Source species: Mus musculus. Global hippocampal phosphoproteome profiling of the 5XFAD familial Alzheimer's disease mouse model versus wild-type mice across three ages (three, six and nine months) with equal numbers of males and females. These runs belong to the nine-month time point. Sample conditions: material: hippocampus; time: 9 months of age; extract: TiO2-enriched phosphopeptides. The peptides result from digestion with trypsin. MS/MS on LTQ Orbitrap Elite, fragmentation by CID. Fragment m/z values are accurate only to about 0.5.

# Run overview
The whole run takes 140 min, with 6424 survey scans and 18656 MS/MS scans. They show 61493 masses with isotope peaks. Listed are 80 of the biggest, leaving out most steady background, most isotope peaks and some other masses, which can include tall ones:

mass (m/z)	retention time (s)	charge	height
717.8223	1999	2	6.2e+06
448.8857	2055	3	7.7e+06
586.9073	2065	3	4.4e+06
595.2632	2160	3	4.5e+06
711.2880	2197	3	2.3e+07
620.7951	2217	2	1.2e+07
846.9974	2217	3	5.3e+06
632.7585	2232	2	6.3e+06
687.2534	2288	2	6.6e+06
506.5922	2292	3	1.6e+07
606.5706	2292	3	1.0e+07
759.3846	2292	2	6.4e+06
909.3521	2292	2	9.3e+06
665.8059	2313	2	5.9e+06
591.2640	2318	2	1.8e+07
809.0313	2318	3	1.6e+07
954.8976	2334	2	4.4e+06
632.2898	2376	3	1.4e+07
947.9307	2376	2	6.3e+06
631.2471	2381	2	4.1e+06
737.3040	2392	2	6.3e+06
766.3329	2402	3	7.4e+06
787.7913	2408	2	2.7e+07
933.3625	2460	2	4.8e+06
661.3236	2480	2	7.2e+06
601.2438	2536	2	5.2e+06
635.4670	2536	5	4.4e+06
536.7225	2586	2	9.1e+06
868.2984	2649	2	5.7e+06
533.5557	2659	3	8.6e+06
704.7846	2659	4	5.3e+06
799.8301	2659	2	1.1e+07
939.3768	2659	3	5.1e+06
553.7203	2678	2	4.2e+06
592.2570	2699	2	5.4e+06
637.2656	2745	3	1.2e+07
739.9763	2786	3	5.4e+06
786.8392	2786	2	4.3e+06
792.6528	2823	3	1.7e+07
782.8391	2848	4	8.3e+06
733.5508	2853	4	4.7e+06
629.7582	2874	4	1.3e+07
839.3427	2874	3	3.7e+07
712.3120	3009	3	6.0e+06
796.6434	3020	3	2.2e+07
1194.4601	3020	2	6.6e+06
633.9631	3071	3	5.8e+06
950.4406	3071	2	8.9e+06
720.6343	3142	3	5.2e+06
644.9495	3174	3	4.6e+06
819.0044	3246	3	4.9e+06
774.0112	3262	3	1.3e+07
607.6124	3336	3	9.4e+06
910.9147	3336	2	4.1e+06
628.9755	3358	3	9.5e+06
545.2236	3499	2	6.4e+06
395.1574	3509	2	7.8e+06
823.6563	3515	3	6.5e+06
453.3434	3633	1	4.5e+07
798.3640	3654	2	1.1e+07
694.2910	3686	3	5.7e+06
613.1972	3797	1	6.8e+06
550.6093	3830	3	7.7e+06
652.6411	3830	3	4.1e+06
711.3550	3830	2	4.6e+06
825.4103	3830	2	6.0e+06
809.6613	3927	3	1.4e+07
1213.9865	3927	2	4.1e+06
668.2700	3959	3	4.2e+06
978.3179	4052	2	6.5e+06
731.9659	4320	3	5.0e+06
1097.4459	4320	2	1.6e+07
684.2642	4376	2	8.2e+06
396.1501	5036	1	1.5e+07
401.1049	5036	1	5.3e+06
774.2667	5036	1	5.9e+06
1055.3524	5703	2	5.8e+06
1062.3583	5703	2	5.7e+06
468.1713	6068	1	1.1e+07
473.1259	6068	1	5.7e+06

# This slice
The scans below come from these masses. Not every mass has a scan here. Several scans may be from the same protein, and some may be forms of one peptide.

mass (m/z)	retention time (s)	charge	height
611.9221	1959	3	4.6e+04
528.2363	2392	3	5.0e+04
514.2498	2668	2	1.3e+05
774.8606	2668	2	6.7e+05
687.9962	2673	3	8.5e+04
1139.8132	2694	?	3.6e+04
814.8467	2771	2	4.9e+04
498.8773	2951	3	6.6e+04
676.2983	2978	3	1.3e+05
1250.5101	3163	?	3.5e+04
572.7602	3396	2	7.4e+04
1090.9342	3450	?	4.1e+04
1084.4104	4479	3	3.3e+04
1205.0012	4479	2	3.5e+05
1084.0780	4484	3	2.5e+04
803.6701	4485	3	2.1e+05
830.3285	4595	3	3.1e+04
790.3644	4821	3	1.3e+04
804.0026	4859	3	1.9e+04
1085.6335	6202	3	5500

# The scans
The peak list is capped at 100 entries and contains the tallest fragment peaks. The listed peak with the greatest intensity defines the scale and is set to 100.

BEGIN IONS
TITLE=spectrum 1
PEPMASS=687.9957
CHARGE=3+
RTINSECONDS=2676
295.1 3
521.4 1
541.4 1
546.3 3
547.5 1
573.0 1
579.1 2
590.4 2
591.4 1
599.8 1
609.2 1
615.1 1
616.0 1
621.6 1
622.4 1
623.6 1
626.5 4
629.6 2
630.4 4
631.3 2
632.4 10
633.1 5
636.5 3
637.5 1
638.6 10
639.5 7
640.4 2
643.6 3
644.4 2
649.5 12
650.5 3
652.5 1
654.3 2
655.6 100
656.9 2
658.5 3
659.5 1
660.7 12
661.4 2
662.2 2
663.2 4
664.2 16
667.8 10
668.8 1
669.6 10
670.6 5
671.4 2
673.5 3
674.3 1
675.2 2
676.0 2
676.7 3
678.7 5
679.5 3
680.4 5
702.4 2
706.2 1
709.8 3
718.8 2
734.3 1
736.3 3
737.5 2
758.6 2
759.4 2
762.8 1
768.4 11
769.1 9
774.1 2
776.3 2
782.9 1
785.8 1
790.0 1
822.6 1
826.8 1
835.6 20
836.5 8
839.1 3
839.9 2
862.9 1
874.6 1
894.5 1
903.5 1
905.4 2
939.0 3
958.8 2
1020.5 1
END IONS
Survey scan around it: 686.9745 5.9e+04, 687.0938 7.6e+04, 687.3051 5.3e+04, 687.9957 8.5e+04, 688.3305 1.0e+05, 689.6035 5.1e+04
Interpreted peaks: 655.6 = parent-H3PO4+++, 835.6 = y(15)++, 664.2 = y(12)-H2O++, 632.4 = y(17)+++, 709.8 = b(13)-H3PO4++, 546.3 = y(5), 673.5 = y(12)++
Possible identities:
  S[Phospho]PKPVKPVEDEDDTGLQK (firm, 99%)

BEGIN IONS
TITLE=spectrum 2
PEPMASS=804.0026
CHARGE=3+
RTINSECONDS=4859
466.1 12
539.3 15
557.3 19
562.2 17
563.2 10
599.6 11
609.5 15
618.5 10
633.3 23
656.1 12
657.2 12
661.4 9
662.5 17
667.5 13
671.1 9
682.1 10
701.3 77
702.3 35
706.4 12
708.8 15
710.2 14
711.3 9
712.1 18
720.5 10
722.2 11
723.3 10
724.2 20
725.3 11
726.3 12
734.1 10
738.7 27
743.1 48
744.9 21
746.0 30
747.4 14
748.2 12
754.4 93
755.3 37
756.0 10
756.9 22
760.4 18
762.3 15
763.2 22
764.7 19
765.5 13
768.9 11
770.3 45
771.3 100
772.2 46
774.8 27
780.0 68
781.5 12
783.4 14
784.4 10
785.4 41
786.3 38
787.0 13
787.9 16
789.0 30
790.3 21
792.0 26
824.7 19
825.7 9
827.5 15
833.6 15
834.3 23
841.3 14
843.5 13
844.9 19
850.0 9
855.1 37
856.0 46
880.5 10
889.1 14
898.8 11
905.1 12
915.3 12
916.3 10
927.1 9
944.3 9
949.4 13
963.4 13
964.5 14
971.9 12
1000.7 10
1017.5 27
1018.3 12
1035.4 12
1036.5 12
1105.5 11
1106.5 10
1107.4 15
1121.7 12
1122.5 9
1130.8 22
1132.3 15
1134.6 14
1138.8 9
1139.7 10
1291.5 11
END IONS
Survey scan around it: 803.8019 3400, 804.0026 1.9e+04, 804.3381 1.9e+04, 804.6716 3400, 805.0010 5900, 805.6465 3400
Interpreted peaks: 780.0 = b(14)-H2O++, 789.0 = b(14)++, 1017.5 = b(19)++, 633.3 = y(7), 557.3 = b(5), 562.2 = y(6), 762.3 = y(8), 889.1 = b(16)++
Possible identities:
  DNLTLWTSDTQGDEAEAGEGGEN as its M+1 isotope (fair, 70%)

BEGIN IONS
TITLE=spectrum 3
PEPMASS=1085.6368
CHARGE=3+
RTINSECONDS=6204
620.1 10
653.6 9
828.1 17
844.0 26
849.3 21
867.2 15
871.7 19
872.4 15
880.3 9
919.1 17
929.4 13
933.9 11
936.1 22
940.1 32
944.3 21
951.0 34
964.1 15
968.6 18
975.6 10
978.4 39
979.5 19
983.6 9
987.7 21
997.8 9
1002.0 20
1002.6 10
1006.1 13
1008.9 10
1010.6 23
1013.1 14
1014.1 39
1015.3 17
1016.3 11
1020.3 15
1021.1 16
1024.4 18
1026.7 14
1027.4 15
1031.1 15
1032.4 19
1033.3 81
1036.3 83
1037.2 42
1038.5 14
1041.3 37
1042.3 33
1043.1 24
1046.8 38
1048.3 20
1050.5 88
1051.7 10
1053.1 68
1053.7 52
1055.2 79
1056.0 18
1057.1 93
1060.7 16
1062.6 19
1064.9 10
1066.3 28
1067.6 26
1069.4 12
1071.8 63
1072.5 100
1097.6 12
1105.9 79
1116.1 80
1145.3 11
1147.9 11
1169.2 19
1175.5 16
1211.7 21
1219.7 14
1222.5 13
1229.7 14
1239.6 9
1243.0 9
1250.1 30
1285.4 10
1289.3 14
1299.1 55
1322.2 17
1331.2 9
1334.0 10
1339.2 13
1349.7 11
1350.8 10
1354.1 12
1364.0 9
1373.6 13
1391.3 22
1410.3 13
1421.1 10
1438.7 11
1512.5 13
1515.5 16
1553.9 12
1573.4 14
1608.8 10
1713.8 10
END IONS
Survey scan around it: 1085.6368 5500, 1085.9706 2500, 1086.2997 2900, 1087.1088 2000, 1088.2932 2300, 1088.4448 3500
Interpreted peaks: none made
Possible identities: unassigned

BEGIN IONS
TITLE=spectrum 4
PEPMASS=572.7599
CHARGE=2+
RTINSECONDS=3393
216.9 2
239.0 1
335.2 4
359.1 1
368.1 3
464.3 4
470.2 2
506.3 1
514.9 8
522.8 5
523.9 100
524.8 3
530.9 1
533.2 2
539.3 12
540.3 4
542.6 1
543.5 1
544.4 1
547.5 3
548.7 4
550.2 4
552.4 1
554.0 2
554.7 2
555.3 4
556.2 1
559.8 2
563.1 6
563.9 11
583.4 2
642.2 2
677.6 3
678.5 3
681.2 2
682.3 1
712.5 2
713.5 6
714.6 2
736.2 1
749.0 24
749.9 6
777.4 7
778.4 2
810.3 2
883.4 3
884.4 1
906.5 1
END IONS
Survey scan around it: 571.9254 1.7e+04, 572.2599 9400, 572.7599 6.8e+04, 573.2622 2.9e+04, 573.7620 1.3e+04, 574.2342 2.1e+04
Interpreted peaks: 523.9 = parent-H3PO4++, 563.9 = parent-H2O++, 777.4 = y(7), 550.2 = b(5)-H2O, 464.3 = y(4), 335.2 = y(3), 368.1 = b(3), 583.4 = b(6)-H3PO4, 778.4 = y(7) iso1, 470.2 = b(5)-H3PO4
Possible identities:
  S[Phospho]AESLLESTK (firm, 99%)

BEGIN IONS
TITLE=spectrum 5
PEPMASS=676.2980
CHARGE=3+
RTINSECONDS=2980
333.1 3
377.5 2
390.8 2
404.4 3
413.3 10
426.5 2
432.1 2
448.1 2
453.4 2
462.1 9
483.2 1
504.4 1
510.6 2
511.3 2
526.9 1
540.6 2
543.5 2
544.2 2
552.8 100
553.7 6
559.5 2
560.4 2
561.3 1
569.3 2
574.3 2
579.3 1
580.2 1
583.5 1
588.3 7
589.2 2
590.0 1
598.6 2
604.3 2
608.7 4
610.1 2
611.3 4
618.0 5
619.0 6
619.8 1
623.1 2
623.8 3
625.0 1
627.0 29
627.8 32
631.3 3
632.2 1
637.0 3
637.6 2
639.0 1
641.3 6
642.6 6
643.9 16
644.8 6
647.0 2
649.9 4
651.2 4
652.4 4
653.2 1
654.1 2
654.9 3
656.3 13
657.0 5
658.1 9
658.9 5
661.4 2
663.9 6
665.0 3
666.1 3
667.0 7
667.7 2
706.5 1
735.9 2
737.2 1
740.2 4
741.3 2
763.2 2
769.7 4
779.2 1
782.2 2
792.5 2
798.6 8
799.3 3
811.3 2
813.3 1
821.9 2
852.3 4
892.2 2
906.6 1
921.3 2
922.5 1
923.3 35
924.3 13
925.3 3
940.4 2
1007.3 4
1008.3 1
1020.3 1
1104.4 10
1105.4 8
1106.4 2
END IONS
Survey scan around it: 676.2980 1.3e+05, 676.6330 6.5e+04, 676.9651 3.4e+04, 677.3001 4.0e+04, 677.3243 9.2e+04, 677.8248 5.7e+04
Interpreted peaks: 552.8 = y(10)++, 923.3 = b(8), 643.9 = parent-H3PO4+++, 924.3 = b(8) iso1, 413.3 = b(8)-H3PO4++, 1104.4 = y(10), 462.1 = b(8)++ or b(9)-H3PO4++, 1105.4 = y(10) iso1, 588.3 = y(11)++, 852.3 = b(7), 608.7 = b(11)++, 651.2 = b(5)-NH3, 740.2 = y(6), 1007.3 = y(9), 623.8 = y(12)++, 741.3 = y(6) iso1, 1008.3 = y(9) iso1
Possible identities:
  RQS[Phospho]ESIAAPPVASEDM[Oxidation]DK (tentative, 55%)
  RQSES[Phospho]IAAPPVASEDM[Oxidation]DK (tentative, 45%)
These differ only in where the modification sits.

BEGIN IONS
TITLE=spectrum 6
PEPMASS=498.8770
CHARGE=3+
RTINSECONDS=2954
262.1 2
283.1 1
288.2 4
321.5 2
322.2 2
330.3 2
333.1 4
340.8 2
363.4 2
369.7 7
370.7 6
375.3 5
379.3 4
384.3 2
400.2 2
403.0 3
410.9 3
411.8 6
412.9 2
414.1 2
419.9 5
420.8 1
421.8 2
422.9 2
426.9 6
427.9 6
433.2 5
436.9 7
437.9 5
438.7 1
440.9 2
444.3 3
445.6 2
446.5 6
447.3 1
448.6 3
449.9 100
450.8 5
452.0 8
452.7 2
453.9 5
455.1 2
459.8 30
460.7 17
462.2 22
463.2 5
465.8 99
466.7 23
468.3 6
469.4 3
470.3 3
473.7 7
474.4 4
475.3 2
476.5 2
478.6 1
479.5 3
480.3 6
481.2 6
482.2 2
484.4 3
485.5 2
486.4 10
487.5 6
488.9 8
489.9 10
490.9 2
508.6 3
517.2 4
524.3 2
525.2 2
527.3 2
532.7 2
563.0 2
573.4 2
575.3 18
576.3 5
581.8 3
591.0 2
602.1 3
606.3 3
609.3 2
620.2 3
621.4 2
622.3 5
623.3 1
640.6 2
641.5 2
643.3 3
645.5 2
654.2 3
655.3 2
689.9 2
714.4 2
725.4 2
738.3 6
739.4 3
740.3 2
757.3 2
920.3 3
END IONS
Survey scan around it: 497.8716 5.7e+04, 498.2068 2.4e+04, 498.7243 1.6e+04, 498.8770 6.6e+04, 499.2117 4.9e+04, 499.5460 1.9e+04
Interpreted peaks: 465.8 = parent-H3PO4+++, 462.2 = y(4), 575.3 = y(5), 411.8 = b(7)-H3PO4++, 738.3 = y(6), 468.3 = b(8)-H3PO4++, 463.2 = y(4) iso1, 576.3 = y(5) iso1, 333.1 = y(3), 739.4 = y(6) iso1, 920.3 = b(7), 643.3 = b(5), 532.7 = b(9)-H3PO4++
Possible identities:
  SKS[Phospho]EMNYIEGEK (good, 85%)
  S[Phospho]KSEMNYIEGEK (speculative, 10%)
These differ only in where the modification sits.

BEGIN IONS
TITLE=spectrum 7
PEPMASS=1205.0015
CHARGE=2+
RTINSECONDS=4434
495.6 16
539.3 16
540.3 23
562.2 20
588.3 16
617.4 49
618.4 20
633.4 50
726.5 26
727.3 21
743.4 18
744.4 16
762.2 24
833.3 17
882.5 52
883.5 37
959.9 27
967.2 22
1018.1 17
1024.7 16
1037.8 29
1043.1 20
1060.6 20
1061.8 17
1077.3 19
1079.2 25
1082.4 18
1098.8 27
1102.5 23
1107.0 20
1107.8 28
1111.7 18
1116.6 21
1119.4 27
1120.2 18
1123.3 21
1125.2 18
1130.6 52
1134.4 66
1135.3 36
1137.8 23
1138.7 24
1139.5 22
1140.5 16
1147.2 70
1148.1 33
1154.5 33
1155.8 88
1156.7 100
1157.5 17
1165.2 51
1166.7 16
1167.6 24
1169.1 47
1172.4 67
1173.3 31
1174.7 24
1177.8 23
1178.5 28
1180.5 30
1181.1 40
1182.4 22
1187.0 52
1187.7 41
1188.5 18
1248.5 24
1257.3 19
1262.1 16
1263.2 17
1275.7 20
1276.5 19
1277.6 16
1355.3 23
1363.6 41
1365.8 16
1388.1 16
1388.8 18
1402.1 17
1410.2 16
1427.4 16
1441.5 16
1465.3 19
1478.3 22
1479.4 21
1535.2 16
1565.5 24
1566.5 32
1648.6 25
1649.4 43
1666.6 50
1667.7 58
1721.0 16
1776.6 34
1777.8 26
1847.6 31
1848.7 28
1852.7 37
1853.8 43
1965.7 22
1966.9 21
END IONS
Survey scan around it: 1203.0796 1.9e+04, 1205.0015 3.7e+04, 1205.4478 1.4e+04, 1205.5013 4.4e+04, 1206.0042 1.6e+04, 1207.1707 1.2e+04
Interpreted peaks: 1134.4 = y(12), 1667.7 = y(17) iso1, 1130.6 = b(10)-NH3, 633.4 = y(7), 1666.6 = y(17), 1853.8 = y(18) iso1, 1363.6 = y(14), 1852.7 = y(18), 1135.3 = y(12) iso1, 1776.6 = b(16), 1847.6 = b(17), 1848.7 = b(17) iso1, 1119.4 = a(10), 1777.8 = b(16) iso1, 1648.6 = y(17)-H2O, 762.2 = y(8), 1565.5 = y(16), 540.3 = b(5)-NH3, 1965.7 = y(19), 1478.3 = y(15), 1479.4 = y(15) iso1, 1966.9 = y(19) iso1, 562.2 = y(6), 1275.7 = b(11), 1276.5 = b(11) iso1, 1077.3 = y(11), 743.4 = b(6), 833.3 = y(9), 539.3 = b(5)-H2O
Possible identities:
  DNLTLWTSDTQGDEAEAGEGGEN (firm, 99%)

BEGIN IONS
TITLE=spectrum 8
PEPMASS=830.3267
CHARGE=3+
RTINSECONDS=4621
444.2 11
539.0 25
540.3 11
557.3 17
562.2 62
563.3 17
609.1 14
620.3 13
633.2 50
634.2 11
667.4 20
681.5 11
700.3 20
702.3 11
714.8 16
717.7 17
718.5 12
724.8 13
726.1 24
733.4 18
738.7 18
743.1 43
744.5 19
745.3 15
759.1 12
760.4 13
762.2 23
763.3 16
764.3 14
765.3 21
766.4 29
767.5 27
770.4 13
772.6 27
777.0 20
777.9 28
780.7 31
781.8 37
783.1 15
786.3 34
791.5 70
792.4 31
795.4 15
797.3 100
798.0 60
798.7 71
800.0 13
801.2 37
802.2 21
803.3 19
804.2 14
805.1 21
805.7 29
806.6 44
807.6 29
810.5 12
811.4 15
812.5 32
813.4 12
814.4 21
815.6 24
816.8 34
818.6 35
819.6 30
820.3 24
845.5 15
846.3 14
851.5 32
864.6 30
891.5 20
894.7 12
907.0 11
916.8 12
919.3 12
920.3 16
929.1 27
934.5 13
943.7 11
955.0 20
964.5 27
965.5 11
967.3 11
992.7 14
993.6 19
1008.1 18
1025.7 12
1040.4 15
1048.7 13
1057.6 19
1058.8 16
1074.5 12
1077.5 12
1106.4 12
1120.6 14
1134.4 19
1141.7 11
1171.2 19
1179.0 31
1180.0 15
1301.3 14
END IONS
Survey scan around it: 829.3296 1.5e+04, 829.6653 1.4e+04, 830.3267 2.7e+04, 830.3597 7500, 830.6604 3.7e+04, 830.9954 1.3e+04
Interpreted peaks: 562.2 = y(6), 798.0 = parent-H3PO4+++, 633.2 = y(7), 743.1 = b(6), 1179.0 = b(22)++, 864.6 = b(15)++, 929.1 = b(16)++, 964.5 = b(17)++, 762.2 = y(8), 1057.6 = b(19)++, 1134.4 = y(12), 563.3 = y(6) iso1, 557.3 = b(5), 444.2 = b(4), 634.2 = y(7) iso1
Possible identities:
  DNLTLWTS[Phospho]DTQGDEAEAGEGGEN (tentative, 40%)
  DNLTLWT[Phospho]SDTQGDEAEAGEGGEN (speculative, 35%)
  DNLTLWTSDT[Phospho]QGDEAEAGEGGEN (speculative, 15%)
These differ only in where the modification sits.

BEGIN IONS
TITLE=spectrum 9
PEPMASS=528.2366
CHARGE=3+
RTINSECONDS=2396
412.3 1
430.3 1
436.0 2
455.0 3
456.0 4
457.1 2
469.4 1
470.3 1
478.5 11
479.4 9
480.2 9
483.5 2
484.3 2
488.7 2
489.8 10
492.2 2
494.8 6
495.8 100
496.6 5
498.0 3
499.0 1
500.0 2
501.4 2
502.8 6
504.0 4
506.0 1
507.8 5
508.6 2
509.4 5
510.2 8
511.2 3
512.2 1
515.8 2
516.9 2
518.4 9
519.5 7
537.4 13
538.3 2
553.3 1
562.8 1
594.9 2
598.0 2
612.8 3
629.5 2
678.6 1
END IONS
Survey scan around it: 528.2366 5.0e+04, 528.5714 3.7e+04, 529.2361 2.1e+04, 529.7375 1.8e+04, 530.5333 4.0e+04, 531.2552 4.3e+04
Interpreted peaks: 495.8 = parent-H3PO4+++, 537.4 = y(9)++, 510.2 = b(4), 511.2 = b(4) iso1
Possible identities:
  RAS[Phospho]DC[Carbamidomethyl]GPAPYRPR (firm, 98%)

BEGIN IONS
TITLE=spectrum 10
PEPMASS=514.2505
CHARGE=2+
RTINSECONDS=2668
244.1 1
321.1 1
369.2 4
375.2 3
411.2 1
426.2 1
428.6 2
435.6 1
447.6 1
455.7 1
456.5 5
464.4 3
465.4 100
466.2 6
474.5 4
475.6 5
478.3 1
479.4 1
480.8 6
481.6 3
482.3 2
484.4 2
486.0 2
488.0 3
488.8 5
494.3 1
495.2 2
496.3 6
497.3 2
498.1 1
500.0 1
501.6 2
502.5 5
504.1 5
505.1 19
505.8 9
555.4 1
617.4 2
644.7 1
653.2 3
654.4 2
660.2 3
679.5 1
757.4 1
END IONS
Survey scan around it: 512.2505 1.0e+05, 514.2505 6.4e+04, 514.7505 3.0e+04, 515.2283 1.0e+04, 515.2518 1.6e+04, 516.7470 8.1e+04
Interpreted peaks: none made
Possible identities: not identified

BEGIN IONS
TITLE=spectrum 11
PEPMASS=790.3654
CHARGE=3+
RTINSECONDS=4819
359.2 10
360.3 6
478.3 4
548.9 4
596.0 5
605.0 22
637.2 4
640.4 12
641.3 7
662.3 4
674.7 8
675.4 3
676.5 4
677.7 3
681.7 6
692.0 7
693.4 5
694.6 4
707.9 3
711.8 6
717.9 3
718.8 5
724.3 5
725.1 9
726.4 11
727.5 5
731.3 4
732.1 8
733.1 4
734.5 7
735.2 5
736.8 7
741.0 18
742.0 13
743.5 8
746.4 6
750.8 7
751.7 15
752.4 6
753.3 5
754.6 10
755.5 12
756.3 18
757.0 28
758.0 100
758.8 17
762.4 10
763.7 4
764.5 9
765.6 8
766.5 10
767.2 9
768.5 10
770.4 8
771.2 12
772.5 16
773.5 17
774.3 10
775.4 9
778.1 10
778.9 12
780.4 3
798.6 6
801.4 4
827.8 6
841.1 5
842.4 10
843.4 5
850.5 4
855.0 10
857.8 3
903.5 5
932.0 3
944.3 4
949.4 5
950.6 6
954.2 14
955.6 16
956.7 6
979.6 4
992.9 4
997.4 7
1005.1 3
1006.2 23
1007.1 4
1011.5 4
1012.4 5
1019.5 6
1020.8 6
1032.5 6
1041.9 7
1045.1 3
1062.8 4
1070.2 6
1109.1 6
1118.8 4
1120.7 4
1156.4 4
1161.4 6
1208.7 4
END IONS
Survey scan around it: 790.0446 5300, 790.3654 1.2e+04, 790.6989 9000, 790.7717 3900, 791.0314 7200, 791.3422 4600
Interpreted peaks: 758.0 = parent-H3PO4+++, 1006.2 = b(19)++, 605.0 = y(12)++, 756.3 = b(7)-H2O, 955.6 = y(9), 954.2 = y(18)++, 640.4 = y(6), 755.5 = y(7), 855.0 = y(16)++, 842.4 = y(8), 359.2 = y(3), 764.5 = b(14)++, 725.1 = y(14)-H2O++, 956.7 = y(9) iso1, 1161.4 = b(10), 1032.5 = b(9), 843.4 = y(8) iso1, 1208.7 = y(12)
Possible identities:
  [Gln->pyro-Glu]-QS[Phospho]PSPTLEEEPGVLSDPALPDK (tentative, 60%)
  [Gln->pyro-Glu]-QSPS[Phospho]PTLEEEPGVLSDPALPDK (speculative, 35%)
These differ only in where the modification sits.

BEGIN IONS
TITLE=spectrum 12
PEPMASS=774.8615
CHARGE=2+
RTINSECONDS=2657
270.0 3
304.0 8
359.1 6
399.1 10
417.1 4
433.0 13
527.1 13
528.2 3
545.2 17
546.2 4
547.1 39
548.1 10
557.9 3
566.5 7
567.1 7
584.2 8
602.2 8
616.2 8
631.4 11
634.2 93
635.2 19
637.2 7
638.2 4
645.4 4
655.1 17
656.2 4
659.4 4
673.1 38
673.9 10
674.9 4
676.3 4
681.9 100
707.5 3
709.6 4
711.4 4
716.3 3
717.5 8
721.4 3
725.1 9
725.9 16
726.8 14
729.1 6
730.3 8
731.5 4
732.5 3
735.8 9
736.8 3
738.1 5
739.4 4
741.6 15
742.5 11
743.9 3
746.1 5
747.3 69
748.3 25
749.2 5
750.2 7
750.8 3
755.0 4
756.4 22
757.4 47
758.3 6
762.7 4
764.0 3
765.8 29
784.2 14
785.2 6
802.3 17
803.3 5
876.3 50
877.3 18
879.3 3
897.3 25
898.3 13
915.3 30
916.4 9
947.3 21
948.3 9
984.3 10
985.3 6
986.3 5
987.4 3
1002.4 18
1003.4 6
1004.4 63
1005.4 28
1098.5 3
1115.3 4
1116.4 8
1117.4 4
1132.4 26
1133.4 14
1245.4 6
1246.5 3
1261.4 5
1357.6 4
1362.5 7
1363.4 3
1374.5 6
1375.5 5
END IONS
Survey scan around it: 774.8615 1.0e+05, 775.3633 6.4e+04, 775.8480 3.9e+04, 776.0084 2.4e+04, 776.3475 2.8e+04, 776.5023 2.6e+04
Interpreted peaks: 681.9 = y(12)++, 634.2 = y(5), 747.3 = y(6), 1004.4 = y(9), 876.3 = y(7), 547.1 = y(4), 915.3 = b(9), 765.8 = parent-H2O++, 1005.4 = y(9) iso1, 1132.4 = y(10), 748.3 = y(6) iso1, 897.3 = b(9)-H2O, 947.3 = y(8), 635.2 = y(5) iso1, 1002.4 = b(10), 877.3 = y(7) iso1, 655.1 = b(7)-H2O, 802.3 = b(8), 545.2 = b(5), 784.2 = b(8)-H2O, 1133.4 = y(10) iso1, 527.1 = b(5)-H2O, 433.0 = y(3), 631.4 = y(11)++, 984.3 = b(10)-H2O, 548.1 = y(4) iso1, 399.1 = b(4)-H2O, 948.3 = y(8) iso1, 916.4 = b(9) iso1, 304.0 = y(2), 584.2 = b(6)-H2O, 616.2 = y(5)-H2O, 1116.4 = b(11), 730.3 = y(6)-NH3, 602.2 = b(6), 1362.5 = y(12), 1245.4 = b(12), 1374.5 = b(13), 1003.4 = b(10) iso1, 1375.5 = b(13) iso1, 1261.4 = y(11), 803.3 = b(8) iso1, 1115.3 = y(10)-NH3, 546.2 = b(5) iso1, 1357.6 = b(13)-NH3, 417.1 = b(4), 1117.4 = b(11) iso1, 270.0 = b(3)-H2O, 1246.5 = b(12) iso1, 1363.4 = y(12) iso1, 1098.5 = b(11)-H2O
Possible identities:
  SVTEQGAELSNEER (firm, 99%)

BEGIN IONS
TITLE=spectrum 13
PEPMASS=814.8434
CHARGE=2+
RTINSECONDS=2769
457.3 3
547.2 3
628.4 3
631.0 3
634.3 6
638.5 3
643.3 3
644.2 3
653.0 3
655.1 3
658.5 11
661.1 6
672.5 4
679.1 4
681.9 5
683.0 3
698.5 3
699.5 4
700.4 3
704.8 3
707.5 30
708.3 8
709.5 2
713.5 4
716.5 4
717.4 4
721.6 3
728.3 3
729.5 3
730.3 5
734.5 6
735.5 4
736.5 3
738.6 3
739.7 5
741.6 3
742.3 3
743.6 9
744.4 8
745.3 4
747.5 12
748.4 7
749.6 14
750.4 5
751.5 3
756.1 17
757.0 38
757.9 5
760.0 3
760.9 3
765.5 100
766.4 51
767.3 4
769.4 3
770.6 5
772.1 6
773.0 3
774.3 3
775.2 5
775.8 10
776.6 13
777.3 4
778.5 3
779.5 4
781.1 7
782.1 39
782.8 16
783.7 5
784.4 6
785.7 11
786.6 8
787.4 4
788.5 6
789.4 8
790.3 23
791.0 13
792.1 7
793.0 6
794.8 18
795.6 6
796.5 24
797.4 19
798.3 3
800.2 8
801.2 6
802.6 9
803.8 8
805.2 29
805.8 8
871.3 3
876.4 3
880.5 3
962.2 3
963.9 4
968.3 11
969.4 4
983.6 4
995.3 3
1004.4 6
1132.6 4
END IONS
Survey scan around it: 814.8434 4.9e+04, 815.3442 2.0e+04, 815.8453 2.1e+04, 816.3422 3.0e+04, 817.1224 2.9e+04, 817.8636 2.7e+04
Compared with scan 12, this peptide measures about 79.96 Da heavier. The peaks in common include that scan's y(4), y(5), y(6), y(7), y(9) and y(10).
Interpreted peaks: 765.5 = parent-H3PO4++, 747.5 = y(6), 805.8 = parent-H2O++, 748.4 = y(6) iso1, 784.4 = b(8)-H3PO4, 634.3 = y(5), 1004.4 = y(9), 1132.6 = y(10), 876.4 = y(7), 547.2 = y(4)
Possible identities:
  S[Phospho]VTEQGAELSNEER (fair, 75%)
  SVT[Phospho]EQGAELSNEER (speculative, 20%)
These differ only in where the modification sits.

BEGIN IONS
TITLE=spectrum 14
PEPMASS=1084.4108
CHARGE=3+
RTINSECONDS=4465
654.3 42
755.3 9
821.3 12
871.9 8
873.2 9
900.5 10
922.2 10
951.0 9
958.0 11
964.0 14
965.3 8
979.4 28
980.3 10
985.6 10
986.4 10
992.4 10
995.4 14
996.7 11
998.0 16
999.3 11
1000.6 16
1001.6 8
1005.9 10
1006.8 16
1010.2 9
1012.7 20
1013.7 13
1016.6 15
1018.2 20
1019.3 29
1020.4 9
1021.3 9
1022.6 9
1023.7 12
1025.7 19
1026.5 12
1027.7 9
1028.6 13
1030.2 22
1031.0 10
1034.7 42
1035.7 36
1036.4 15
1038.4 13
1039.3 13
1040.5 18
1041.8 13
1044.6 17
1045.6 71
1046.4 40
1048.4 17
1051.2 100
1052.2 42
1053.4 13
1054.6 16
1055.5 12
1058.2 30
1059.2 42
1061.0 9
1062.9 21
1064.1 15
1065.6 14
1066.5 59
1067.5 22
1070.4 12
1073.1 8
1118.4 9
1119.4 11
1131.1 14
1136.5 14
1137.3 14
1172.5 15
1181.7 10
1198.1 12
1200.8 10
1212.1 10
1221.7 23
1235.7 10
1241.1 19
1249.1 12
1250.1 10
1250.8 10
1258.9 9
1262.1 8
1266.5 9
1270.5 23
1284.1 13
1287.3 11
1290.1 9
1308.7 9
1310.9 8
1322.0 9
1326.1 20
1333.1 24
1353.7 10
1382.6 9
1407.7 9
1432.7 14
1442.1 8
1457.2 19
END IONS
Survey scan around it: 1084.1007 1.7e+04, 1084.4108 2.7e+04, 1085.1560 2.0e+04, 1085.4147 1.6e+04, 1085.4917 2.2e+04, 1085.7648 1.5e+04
Interpreted peaks: 1051.2 = parent-H3PO4+++, 654.3 = y(6), 979.4 = y(9), 1044.6 = y(10)-H3PO4, 1136.5 = b(19)++, 1023.7 = y(18)++, 821.3 = y(7), 1198.1 = y(21)++, 980.3 = y(9) iso1, 1118.4 = b(9)
Possible identities:
  S[Phospho]MESDPEDFSDETNTETLYGTS[Phospho]PPSTPR as its M+1 isotope (speculative, 30%)
  S[Phospho]MESDPEDFSDETN[Deamidated]TETLYGTS[Phospho]PPSTPR (speculative, 25%)
  SMESDPEDFS[Phospho]DETNTETLYGTS[Phospho]PPSTPR as its M+1 isotope (speculative, 15%)
  SMES[Phospho]DPEDFSDETNTETLYGTS[Phospho]PPSTPR as its M+1 isotope (speculative, 15%)

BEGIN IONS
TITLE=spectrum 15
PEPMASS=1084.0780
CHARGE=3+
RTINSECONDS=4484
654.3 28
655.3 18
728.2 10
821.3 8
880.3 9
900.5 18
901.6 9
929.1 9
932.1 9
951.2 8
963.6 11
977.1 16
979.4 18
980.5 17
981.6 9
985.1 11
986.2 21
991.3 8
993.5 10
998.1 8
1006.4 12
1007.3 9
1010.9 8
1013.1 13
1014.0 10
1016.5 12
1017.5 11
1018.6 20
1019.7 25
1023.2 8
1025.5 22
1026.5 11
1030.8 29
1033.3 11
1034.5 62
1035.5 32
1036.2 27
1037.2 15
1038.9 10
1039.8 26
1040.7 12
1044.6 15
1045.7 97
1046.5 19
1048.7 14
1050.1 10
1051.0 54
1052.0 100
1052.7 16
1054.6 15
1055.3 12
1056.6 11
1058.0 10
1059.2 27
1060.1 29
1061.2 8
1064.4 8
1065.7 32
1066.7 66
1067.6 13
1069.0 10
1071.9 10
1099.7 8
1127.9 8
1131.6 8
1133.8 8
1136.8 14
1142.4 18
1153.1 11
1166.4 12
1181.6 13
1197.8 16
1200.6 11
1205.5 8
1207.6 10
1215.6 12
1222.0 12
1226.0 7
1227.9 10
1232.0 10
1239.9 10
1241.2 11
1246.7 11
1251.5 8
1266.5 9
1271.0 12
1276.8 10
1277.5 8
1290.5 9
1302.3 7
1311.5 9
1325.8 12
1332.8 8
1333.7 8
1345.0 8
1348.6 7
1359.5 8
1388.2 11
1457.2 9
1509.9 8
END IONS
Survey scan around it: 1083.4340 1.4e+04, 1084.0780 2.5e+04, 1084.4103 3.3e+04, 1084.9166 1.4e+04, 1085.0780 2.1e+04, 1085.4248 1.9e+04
Interpreted peaks: 1045.7 = b(18)-H2O++, 1066.7 = y(19)++, 1051.0 = parent-H3PO4+++, 654.3 = y(6), 979.4 = y(9), 1142.4 = y(10), 1166.4 = b(21)-H3PO4++, 1215.6 = b(21)++, 1205.5 = b(10), 821.3 = y(7), 998.1 = b(17)++
Possible identities:
  S[Phospho]MESDPEDFSDETNTETLYGTS[Phospho]PPSTPR (tentative, 40%)
  SMES[Phospho]DPEDFSDETNTETLYGTS[Phospho]PPSTPR (speculative, 20%)
  SMESDPEDFS[Phospho]DETNTETLYGTS[Phospho]PPSTPR (speculative, 15%)
These differ only in where the modification sits.

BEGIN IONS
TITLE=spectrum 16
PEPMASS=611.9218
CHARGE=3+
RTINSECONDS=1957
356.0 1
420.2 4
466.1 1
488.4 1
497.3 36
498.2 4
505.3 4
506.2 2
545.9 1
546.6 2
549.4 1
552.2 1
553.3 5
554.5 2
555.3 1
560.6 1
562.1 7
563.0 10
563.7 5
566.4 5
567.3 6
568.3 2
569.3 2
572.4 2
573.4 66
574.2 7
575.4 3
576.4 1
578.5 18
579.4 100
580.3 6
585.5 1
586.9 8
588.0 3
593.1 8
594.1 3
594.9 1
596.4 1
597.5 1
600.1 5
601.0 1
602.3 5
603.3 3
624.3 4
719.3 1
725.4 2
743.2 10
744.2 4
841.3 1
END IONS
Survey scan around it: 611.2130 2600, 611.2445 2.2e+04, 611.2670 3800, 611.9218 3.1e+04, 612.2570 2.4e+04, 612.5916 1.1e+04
Interpreted peaks: 579.4 = parent-H3PO4+++, 497.3 = y(9)++, 743.2 = b(7)-H3PO4, 593.1 = y(15)+++, 586.9 = y(15)-H2O+++ or b(5), 562.1 = b(11)-H3PO4++, 744.2 = b(7)-H3PO4 iso1, 624.3 = y(11)++, 569.3 = b(5)-H2O
Possible identities:
  GREEDSS[Phospho]PGPQSQSHR (fair, 65%)
  GREEDS[Phospho]SPGPQSQSHR (speculative, 20%)
These differ only in where the modification sits.

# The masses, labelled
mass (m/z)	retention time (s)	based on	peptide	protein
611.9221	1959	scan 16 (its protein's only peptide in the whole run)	GREEDSS[Phospho]PGPQSQSHR (site uncertain)	Zrsr2-ps1 (rests on one peptide)
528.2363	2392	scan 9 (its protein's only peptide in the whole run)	RAS[Phospho]DC[Carbamidomethyl]GPAPYRPR	Sh2d5 (rests on one peptide)
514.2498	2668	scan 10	not assigned	-
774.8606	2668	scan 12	SVTEQGAELSNEER	Ywhaz
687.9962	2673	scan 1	S[Phospho]PKPVKPVEDEDDTGLQK	Pcdh1
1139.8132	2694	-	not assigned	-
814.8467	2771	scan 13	S[Phospho]VTEQGAELSNEER (site uncertain)	Ywhaz
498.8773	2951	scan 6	SKS[Phospho]EMNYIEGEK (site uncertain)	Sorbs1
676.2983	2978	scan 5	RQS[Phospho]ESIAAPPVASEDM[Oxidation]DK (site uncertain)	Dmxl2
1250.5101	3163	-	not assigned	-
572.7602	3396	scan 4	S[Phospho]AESLLESTK	Sorbs1
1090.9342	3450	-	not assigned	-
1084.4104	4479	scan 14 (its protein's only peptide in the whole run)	S[Phospho]MESDPEDFSDETNTETLYGTS[Phospho]PPSTPR as its M+1 isotope (only a guess)	Map3k4, if the peptide is right (rests on one peptide)
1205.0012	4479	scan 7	DNLTLWTSDTQGDEAEAGEGGEN	Ywhaz
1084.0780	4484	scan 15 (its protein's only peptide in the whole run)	S[Phospho]MESDPEDFSDETNTETLYGTS[Phospho]PPSTPR (only a guess)	Map3k4, if the peptide is right (rests on one peptide)
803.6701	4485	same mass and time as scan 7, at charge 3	DNLTLWTSDTQGDEAEAGEGGEN	Ywhaz
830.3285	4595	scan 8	DNLTLWTS[Phospho]DTQGDEAEAGEGGEN (site uncertain)	Ywhaz
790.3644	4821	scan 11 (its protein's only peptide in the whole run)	[Gln->pyro-Glu]-QS[Phospho]PSPTLEEEPGVLSDPALPDK (site uncertain)	Pde4a (rests on one peptide)
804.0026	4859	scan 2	DNLTLWTSDTQGDEAEAGEGGEN as its M+1 isotope (uncertain)	Ywhaz, if the peptide is right
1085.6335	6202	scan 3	not assigned	-

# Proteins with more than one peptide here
- Scans 4 and 6: 2 peptides of Sorbin and SH3 domain-containing protein 1 (Sorbs1, Q62417). These scans cover residues 268-279 and 722-731 of its 1290 residues.
- Scans 7, 8, 12 and 13: 2 peptides of 14-3-3 protein zeta/delta (Ywhaz, P63101). These scans cover residues 28-41 and 223-245 of its 245 residues. Scan 2 may belong here too.